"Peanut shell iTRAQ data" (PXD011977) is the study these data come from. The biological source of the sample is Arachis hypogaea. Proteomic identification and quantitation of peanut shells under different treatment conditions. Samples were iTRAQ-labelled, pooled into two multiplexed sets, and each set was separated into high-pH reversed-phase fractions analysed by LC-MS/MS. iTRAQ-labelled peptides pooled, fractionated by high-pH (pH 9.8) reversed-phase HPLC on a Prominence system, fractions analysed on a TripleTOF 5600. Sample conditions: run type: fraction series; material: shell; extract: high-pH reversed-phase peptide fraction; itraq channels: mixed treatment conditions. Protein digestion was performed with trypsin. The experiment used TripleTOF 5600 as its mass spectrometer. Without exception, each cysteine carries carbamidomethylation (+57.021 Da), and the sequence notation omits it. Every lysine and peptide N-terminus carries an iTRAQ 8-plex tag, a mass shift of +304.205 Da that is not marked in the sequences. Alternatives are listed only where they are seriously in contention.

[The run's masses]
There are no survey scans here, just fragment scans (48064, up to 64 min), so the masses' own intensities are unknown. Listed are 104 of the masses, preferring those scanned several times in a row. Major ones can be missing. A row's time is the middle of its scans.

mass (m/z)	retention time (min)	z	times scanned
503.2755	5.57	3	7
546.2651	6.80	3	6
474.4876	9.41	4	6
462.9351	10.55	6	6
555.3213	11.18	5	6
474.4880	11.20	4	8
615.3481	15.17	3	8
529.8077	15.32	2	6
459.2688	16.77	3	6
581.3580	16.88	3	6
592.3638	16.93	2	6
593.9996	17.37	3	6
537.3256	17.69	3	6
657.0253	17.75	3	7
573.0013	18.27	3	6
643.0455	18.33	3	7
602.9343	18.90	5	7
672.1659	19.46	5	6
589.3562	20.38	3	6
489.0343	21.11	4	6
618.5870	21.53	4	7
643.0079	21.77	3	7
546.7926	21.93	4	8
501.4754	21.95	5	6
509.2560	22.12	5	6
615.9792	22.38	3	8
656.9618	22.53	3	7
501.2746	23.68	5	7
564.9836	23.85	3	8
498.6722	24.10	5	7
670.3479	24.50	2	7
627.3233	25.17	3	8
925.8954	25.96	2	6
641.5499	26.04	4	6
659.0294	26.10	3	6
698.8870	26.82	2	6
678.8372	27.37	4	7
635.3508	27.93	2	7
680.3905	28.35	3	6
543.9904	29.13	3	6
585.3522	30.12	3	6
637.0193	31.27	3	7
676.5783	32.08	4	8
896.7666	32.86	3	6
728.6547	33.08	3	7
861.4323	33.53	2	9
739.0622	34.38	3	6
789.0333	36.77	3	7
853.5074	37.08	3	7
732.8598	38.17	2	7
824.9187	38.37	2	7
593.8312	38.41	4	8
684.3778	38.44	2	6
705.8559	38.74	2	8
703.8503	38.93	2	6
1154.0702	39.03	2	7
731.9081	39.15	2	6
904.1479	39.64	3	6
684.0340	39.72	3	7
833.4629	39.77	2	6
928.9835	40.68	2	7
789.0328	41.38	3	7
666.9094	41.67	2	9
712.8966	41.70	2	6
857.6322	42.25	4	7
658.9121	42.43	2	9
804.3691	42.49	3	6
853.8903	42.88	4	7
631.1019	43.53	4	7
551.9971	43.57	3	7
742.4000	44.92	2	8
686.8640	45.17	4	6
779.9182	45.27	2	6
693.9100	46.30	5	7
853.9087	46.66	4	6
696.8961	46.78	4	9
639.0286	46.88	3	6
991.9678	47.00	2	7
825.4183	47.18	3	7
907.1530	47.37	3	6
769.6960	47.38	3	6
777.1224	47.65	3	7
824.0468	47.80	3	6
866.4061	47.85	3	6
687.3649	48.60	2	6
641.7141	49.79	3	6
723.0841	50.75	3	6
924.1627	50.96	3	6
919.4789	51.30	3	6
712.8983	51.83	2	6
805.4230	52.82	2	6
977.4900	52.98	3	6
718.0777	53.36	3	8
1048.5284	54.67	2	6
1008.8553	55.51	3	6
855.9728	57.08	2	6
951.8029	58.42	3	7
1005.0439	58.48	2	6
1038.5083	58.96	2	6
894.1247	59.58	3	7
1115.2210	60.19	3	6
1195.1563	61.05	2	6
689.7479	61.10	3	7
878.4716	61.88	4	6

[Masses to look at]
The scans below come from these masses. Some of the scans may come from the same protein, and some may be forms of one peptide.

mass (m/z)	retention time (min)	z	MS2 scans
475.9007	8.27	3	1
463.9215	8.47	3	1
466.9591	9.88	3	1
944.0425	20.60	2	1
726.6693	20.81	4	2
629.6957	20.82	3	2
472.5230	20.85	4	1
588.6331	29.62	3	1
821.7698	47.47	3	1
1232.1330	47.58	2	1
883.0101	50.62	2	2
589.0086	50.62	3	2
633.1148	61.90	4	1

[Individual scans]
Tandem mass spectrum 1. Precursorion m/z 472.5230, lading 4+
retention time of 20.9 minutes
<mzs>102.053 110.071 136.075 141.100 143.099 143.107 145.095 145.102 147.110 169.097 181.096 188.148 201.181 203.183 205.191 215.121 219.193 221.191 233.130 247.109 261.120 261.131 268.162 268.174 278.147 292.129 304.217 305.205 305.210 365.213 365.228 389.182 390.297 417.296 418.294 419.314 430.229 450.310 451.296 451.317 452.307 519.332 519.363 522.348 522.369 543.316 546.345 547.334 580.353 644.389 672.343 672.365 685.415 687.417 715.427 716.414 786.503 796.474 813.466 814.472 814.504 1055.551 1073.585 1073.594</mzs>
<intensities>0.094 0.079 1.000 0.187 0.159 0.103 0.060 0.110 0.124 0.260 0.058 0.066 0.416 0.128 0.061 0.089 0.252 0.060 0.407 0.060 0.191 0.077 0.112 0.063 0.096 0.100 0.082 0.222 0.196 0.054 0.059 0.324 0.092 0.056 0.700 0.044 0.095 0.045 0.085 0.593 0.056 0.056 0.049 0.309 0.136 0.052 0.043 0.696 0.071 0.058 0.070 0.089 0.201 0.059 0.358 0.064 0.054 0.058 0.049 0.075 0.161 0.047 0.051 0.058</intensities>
Hits:
* IEPAVPYQYAK | almost certain, 99%
From: Allene oxide synthase (Ahy_B03g068169, A0A445A908)
Assigned peaks: y1+ 451.317; y2+ 522.348; y3+ 685.415; y4+ 813.466; y6+ 1073.594; b1+ 418.294; b2+ 547.334; b3+ 644.389; b4+ 715.427; b5+ 814.504; b5-H2O+ 796.474; a1+ 390.297; a5+ 786.503; int(PA-CO) 141.100; int(PA) 169.097; int(PY-CO) 233.130; int(PY) 261.120; int(PAV) 268.162; int(YQ) 292.129; int(PYQ) 389.182; imm E 102.053; imm Y 136.075; intact tag 305.210

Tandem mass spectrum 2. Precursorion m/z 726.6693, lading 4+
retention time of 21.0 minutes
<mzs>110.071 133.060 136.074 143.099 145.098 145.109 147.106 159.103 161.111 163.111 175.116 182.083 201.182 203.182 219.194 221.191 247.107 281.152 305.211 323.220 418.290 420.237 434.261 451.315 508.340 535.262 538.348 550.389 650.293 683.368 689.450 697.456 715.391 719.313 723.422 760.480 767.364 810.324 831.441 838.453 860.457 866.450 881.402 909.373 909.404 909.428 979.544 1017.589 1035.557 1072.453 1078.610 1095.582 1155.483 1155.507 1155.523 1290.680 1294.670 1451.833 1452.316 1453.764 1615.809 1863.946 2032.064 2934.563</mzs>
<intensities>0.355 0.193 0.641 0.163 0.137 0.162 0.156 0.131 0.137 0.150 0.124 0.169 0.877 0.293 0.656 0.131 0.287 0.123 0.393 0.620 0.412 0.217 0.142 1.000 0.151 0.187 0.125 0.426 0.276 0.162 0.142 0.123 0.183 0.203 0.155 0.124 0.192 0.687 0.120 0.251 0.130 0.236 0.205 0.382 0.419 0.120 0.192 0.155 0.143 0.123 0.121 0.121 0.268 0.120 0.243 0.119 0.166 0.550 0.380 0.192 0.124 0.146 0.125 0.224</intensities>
Hits:
* LRLDLLITESTYGTTIRDSK | less likely, 35%
From: Beta-Casp domain-containing protein (Ahy_A08g040566, A0A445BZK2), if the peptide is right
Assigned peaks: y1+ 451.315; y2+ 538.348; y12++ 831.441; b1+ 418.290; imm Y 136.074; intact tag 305.211

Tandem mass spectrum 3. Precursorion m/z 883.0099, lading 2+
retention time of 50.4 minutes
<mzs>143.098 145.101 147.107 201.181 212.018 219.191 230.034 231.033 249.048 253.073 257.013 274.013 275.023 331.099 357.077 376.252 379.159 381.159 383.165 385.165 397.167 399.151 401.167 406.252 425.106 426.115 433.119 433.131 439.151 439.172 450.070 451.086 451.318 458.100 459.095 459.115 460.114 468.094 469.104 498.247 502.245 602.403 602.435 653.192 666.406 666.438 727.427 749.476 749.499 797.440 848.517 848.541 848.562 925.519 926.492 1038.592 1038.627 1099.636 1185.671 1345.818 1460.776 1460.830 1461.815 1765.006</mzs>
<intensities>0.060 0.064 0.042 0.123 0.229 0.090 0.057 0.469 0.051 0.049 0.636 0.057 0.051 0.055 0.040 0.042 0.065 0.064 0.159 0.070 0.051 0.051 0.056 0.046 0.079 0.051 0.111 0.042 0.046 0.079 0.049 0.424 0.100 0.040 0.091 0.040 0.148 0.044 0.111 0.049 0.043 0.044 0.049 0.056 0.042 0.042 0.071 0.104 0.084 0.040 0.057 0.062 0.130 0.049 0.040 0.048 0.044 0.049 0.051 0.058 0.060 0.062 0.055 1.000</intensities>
Hits:
* TFLMQIFEK | highly likely, 90%
From: Hydroxymethylglutaryl-CoA synthase (Ahy_B05g079165, A0A444Z990)
Assigned peaks: y1+ 451.318; y3+ 727.427; b1+ 406.252; b3+ 666.406; b4+ 797.440; b5+ 925.519; b6+ 1038.592; b7+ 1185.671; p+ 1765.006

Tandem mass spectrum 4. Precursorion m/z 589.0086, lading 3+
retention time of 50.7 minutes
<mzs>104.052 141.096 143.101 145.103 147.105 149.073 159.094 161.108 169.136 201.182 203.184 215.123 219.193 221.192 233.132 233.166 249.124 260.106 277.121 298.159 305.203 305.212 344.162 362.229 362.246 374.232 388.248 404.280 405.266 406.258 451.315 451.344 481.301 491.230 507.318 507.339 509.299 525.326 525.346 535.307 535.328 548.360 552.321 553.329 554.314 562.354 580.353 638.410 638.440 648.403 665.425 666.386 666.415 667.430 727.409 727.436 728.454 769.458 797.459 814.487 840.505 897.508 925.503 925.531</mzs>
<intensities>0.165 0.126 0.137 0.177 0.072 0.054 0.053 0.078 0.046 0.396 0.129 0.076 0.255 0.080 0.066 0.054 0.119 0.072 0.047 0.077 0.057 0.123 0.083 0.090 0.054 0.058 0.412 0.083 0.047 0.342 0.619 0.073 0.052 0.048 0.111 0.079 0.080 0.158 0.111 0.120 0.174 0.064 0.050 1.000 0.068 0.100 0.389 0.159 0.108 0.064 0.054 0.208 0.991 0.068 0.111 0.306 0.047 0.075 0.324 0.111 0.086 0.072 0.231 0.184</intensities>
The same neutral mass as scan 3, at another charge and at about the same time. The peaks in common include that scan's b1+, b3+, b4+, b5+, y1+ and y3+.
Hits:
* TFLMQIFEK | almost certain, 99%
From: Hydroxymethylglutaryl-CoA synthase (Ahy_B05g079165, A0A444Z990)
Assigned peaks: y1+ 451.315; y2+ 580.353; y3+ 727.436; y4+ 840.505; b1+ 406.258; b2+ 553.329; b3+ 666.415; b4+ 797.459; b5+ 925.503; y2-H2O+ 562.354; b2-H2O+ 535.328; b3-H2O+ 648.403; a2+ 525.326; a3+ 638.410; a4+ 769.458; a5+ 897.508; int(MQ) 260.106; imm M 104.052; intact tag 305.212

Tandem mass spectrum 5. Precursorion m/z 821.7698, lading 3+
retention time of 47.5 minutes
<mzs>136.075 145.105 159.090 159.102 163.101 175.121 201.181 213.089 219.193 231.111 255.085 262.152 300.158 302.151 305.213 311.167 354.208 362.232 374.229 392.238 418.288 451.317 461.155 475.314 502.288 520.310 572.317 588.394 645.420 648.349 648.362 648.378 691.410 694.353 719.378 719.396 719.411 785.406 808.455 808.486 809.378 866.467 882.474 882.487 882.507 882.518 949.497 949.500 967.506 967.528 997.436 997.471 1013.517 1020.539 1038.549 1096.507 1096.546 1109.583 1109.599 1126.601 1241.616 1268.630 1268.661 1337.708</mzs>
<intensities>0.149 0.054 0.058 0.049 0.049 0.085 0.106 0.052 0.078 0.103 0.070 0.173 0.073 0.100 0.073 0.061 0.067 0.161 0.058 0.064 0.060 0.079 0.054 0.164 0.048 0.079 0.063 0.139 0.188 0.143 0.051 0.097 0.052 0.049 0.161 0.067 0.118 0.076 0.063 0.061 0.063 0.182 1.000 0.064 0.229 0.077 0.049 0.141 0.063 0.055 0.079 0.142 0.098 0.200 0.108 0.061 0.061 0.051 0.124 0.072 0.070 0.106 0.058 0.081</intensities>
Hits:
* SQQAFTAALDLMPGGVNSPVR | almost certain, 99%
From: glutamate-1-semialdehyde 2,1-aminomutase (Ahy_A06g026186, A0A445CJQ6)
Assigned peaks: y1+ 175.121; y5+ 572.317; y9+ 882.474; y10+ 1013.517; y11+ 1126.601; y12+ 1241.616; b1+ 392.238; b2+ 520.310; b3+ 648.362; b4+ 719.396; b5+ 866.467; b6+ 967.506; b7+ 1038.549; b8+ 1109.583; b10+ 1337.708; y3-NH3+ 354.208; b2-H2O+ 502.288; b6-H2O+ 949.500; b7-H2O+ 1020.539; intact tag 305.213
Probable co-eluting peptide: GILGYTEDDVVSTDFLGDSR, charge 3, m/z 821.74; its peaks: y2+ 262.152; b2+ 475.314; b4+ 645.420; y6+ 694.353; b5+ 808.486; y7+ 809.378; b9+ 1268.630

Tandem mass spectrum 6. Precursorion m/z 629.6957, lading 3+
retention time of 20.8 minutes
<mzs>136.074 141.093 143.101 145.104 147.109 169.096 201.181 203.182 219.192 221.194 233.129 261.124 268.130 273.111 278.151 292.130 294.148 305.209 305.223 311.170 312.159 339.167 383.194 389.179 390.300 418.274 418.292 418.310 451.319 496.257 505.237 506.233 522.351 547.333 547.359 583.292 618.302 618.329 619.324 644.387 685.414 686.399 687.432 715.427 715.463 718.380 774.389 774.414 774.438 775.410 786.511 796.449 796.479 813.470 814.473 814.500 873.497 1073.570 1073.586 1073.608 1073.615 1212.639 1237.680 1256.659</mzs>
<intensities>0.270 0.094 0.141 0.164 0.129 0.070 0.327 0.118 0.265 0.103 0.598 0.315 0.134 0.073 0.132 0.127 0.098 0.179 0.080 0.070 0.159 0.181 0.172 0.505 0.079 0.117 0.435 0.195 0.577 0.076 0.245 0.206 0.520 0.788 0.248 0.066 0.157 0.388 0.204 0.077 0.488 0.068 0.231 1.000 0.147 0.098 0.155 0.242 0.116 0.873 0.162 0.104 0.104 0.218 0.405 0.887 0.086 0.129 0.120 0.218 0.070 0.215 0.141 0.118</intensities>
The same neutral mass as scan 1, at another charge and at about the same time. Shared peaks include that scan's b3+, b4+, b5+, y1+, y2+, y3+, y4+ and y6+.
Hits:
* IEPAVPYQYAK | almost certain, 99%
From: Allene oxide synthase (Ahy_B03g068169, A0A445A908)
Assigned peaks: y1+ 451.319; y2+ 522.351; y3+ 685.414; y4+ 813.470; y6+ 1073.586; b1+ 418.292; b2+ 547.333; b3+ 644.387; b4+ 715.427; b5+ 814.500; y4-NH3+ 796.449; b5-H2O+ 796.479; a1+ 390.300; a4+ 687.432; int(PYQ) 389.179; imm Y 136.074; intact tag 305.209

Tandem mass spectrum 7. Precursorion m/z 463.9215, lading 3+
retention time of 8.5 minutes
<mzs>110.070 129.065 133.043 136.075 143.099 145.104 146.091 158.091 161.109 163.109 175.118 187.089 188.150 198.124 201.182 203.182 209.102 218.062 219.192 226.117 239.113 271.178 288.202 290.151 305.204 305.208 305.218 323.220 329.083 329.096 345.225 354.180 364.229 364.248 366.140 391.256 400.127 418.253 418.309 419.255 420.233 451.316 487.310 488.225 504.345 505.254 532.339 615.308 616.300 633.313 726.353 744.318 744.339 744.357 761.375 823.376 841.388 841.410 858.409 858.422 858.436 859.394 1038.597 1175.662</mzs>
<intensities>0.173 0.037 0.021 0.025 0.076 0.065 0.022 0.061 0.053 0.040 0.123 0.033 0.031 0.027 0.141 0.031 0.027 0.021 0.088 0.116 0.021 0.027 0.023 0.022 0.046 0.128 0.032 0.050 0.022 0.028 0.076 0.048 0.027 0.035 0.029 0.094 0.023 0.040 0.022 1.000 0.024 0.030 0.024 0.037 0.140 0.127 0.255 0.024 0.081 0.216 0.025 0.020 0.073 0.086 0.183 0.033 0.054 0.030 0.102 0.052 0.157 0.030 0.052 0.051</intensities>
Hits:
* NLPQQCGLR | almost certain, 99%
From: Conglutin-7 (Q6PSU2)
Assigned peaks: y1+ 175.118; y2+ 288.202; y3+ 345.225; y4+ 505.254; y5+ 633.313; y6+ 761.375; y7+ 858.422; b1+ 419.255; b2+ 532.339; y1-NH3+ 158.091; y2-NH3+ 271.178; y4-NH3+ 488.225; y6-NH3+ 744.339; y7-NH3+ 841.388; a1+ 391.256; a2+ 504.345; int(PQ-CO) 198.124; int(PQ) 226.117; imm C(cam) 133.043

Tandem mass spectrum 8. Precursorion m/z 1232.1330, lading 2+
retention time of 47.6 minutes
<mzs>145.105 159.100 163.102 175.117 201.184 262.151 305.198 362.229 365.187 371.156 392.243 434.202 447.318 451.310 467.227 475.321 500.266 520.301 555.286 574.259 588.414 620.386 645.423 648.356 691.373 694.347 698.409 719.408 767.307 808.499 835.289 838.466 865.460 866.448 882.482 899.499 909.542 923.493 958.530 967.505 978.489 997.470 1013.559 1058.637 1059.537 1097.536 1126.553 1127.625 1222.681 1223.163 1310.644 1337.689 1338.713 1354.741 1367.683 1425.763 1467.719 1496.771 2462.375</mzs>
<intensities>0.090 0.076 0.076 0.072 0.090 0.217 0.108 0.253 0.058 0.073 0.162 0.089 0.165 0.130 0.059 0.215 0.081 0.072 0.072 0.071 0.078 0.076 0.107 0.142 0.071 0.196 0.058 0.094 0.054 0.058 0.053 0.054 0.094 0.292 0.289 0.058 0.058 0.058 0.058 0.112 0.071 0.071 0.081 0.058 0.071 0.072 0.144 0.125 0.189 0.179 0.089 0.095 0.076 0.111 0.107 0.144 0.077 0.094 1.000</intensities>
The same neutral mass as scan 5, at another charge and at about the same time. Shared peaks include that scan's b1+, b2+, b3+, b4+, b6+, b10+, y1+ and y9+.
Hits:
* SQQAFTAALDLMPGGVNSPVR | highly likely, 90%
From: glutamate-1-semialdehyde 2,1-aminomutase (Ahy_A06g026186, A0A445CJQ6)
Assigned peaks: y1+ 175.117; y9+ 882.482; y13+ 1354.741; y14+ 1425.763; y15+ 1496.771; b1+ 392.243; b2+ 520.301; b3+ 648.356; b4+ 719.408; b6+ 967.505; b9+ 1222.681; b10+ 1337.689; y5-NH3+ 555.286; y9-NH3+ 865.460; p-H2O++ 1223.163

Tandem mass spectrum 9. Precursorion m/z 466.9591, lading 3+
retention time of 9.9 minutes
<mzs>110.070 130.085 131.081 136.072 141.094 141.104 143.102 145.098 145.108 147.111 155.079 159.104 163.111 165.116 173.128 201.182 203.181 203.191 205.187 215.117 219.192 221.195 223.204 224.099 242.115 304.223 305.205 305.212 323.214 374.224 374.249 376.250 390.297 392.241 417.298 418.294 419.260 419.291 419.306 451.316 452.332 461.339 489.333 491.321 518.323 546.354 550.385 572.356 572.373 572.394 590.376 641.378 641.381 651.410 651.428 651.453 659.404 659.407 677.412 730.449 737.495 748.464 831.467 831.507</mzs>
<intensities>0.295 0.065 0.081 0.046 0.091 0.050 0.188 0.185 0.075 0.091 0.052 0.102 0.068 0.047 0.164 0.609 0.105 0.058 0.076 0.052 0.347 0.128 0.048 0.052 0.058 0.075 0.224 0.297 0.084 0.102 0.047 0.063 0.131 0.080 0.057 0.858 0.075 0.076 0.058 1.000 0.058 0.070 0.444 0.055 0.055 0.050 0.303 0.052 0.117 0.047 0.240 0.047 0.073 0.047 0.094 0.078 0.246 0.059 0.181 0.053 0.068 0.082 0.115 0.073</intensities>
Hits: no reliable match

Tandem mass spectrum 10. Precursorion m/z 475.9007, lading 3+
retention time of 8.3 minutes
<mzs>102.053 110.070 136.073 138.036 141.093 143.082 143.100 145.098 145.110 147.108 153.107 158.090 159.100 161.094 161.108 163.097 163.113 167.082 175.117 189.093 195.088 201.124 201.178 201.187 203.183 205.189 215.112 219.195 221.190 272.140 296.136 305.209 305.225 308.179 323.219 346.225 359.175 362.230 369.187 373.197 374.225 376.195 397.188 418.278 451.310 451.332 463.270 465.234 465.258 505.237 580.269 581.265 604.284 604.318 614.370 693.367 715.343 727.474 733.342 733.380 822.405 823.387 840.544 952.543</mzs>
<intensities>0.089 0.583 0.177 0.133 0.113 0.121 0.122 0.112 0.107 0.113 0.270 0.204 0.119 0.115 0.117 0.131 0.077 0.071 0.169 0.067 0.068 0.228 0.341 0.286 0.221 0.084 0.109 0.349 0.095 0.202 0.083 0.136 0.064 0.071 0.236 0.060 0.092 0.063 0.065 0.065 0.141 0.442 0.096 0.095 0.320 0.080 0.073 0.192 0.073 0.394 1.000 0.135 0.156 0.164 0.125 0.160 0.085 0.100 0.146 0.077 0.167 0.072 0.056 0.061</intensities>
Hits:
* CDLEVESGGR | highly likely, 90%
From: Conglutin-7 (Q6PSU2)
Assigned peaks: y1+ 175.117; y4+ 376.195; y5+ 505.237; y7+ 733.342; b2+ 580.269; b3+ 693.367; b4+ 822.405; y1-NH3+ 158.090; y2-NH3+ 215.112; y3-NH3+ 272.140; y7-H2O+ 715.343

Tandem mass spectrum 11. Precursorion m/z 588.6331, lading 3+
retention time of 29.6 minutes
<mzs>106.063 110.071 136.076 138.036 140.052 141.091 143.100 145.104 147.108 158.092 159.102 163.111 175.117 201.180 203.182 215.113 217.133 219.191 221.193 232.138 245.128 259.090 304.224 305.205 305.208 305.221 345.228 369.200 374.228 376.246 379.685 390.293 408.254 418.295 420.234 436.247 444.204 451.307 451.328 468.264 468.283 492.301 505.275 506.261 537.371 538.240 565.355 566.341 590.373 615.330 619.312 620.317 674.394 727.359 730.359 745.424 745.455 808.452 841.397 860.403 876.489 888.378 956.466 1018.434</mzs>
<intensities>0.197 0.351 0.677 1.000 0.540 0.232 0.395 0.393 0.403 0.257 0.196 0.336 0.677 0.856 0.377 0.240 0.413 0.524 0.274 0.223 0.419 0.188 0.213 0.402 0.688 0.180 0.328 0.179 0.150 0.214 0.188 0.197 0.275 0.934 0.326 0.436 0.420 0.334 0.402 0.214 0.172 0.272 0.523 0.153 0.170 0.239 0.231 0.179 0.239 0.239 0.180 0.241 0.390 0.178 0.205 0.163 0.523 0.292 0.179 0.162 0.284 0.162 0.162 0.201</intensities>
Hits:
* IFENPEDFVGHR | almost certain, 99%
From: Allene oxide synthase (Ahy_B03g068169, A0A445A908)
Assigned peaks: y1+ 175.117; y3+ 369.200; y4+ 468.264; y5+ 615.330; y6+ 730.359; y8+ 956.466; b1+ 418.295; b2+ 565.355; b4+ 808.452; y1-NH3+ 158.092; y7-H2O+ 841.397; a2+ 537.371; imm H 110.071; intact tag 305.208

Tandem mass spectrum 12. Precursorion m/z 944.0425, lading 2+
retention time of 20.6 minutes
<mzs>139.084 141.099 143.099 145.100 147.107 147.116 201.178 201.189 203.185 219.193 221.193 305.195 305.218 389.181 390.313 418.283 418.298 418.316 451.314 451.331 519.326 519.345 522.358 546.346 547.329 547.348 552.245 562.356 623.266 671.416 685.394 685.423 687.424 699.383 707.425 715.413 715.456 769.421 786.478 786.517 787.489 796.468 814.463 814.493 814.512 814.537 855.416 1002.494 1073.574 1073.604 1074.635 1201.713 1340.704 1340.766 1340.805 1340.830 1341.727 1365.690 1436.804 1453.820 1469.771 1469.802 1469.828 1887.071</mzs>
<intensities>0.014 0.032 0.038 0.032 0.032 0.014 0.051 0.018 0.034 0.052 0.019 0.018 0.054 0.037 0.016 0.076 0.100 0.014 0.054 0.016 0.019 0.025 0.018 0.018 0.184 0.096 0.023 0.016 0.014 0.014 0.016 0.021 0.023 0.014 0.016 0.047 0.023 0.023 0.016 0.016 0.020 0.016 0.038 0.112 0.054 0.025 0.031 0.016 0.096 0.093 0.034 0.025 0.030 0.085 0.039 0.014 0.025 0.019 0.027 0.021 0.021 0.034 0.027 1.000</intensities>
Same neutral mass as scan 6, in a different charge state and at about the same time. The peaks in common include scan 6's b1+, b5+, y1+, y2+, y3+ and y6+.
Hits:
* IEPAVPYQYAK | almost certain, 99%
From: Allene oxide synthase (Ahy_B03g068169, A0A445A908)
Assigned peaks: y1+ 451.314; y2+ 522.358; y3+ 685.423; y6+ 1073.604; y9+ 1340.766; y10+ 1469.802; b1+ 418.298; b2+ 547.348; b5+ 814.493; b7+ 1074.635; b10+ 1436.804; y4-NH3+ 796.468; a2+ 519.345; int(PYQY) 552.245

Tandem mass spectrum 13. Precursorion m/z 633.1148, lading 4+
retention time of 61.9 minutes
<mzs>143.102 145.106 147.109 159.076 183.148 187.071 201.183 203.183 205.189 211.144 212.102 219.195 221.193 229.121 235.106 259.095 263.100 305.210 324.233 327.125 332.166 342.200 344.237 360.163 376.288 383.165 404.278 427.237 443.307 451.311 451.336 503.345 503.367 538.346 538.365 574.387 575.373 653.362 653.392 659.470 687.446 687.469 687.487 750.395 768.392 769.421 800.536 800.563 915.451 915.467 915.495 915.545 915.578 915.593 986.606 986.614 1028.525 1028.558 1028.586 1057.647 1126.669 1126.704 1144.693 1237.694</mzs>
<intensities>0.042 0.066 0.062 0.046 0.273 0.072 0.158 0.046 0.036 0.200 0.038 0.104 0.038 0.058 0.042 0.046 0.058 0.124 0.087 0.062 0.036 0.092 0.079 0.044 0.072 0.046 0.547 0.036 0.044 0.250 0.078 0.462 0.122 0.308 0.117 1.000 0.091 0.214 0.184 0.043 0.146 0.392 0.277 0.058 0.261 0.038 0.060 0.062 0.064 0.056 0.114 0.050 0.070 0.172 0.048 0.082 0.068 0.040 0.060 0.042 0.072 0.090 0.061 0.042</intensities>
Hits:
* VVALLDAASFPILFDN(deam)SK | almost certain, 99%
From: Allene oxide synthase (Ahy_B03g068169, A0A445A908)
Assigned peaks: y1+ 451.311; y2+ 538.346; y3+ 653.362; y4+ 768.392; y5+ 915.467; y6+ 1028.558; b1+ 404.278; b2+ 503.345; b3+ 574.387; b4+ 687.469; b5+ 800.563; b6+ 915.578; b7+ 986.614; b8+ 1057.647; b9+ 1144.693; y4-H2O+ 750.395; b9-H2O+ 1126.669; a1+ 376.288; a4+ 659.470; int(AS) 159.076; int(PI-CO) 183.148; int(DA) 187.071; int(PI) 211.144; int(SF) 235.106; int(FD) 263.100; int(LLD) 342.200; intact tag 305.210

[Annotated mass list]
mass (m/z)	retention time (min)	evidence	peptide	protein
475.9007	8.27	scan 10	CDLEVESGGR	Conglutin-7 (Q6PSU2)
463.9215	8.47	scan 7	NLPQQCGLR	Conglutin-7 (Q6PSU2)
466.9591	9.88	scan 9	not assigned	-
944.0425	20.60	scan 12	IEPAVPYQYAK	Allene oxide synthase (A0A445A908)
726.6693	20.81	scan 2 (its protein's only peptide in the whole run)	LRLDLLITESTYGTTIRDSK (only a guess)	Beta-Casp domain-containing protein (A0A445BZK2), if the peptide is right (rests on one peptide)
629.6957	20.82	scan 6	IEPAVPYQYAK	Allene oxide synthase (A0A445A908)
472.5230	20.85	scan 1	IEPAVPYQYAK	Allene oxide synthase (A0A445A908)
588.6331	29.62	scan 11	IFENPEDFVGHR	Allene oxide synthase (A0A445A908)
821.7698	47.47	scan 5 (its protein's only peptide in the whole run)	SQQAFTAALDLMPGGVNSPVR	glutamate-1-semialdehyde 2,1-aminomutase (A0A445CJQ6) (rests on one peptide)
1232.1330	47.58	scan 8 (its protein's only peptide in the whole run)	SQQAFTAALDLMPGGVNSPVR	glutamate-1-semialdehyde 2,1-aminomutase (A0A445CJQ6) (rests on one peptide)
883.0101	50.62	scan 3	TFLMQIFEK	Hydroxymethylglutaryl-CoA synthase (A0A444Z990)
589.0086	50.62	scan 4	TFLMQIFEK	Hydroxymethylglutaryl-CoA synthase (A0A444Z990)
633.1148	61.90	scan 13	VVALLDAASFPILFDN(deam)SK	Allene oxide synthase (A0A445A908)

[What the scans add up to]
- Scans 1, 6, 11, 12 and 13: 3 peptides of Allene oxide synthase (Ahy_B03g068169, A0A445A908). These scans cover residues 73-90, 348-358 and 393-404 of its 482 residues.
- Scans 7 and 10: 2 peptides of Conglutin-7 (Q6PSU2). These scans cover residues 147-155 and 160-169 of its 172 residues.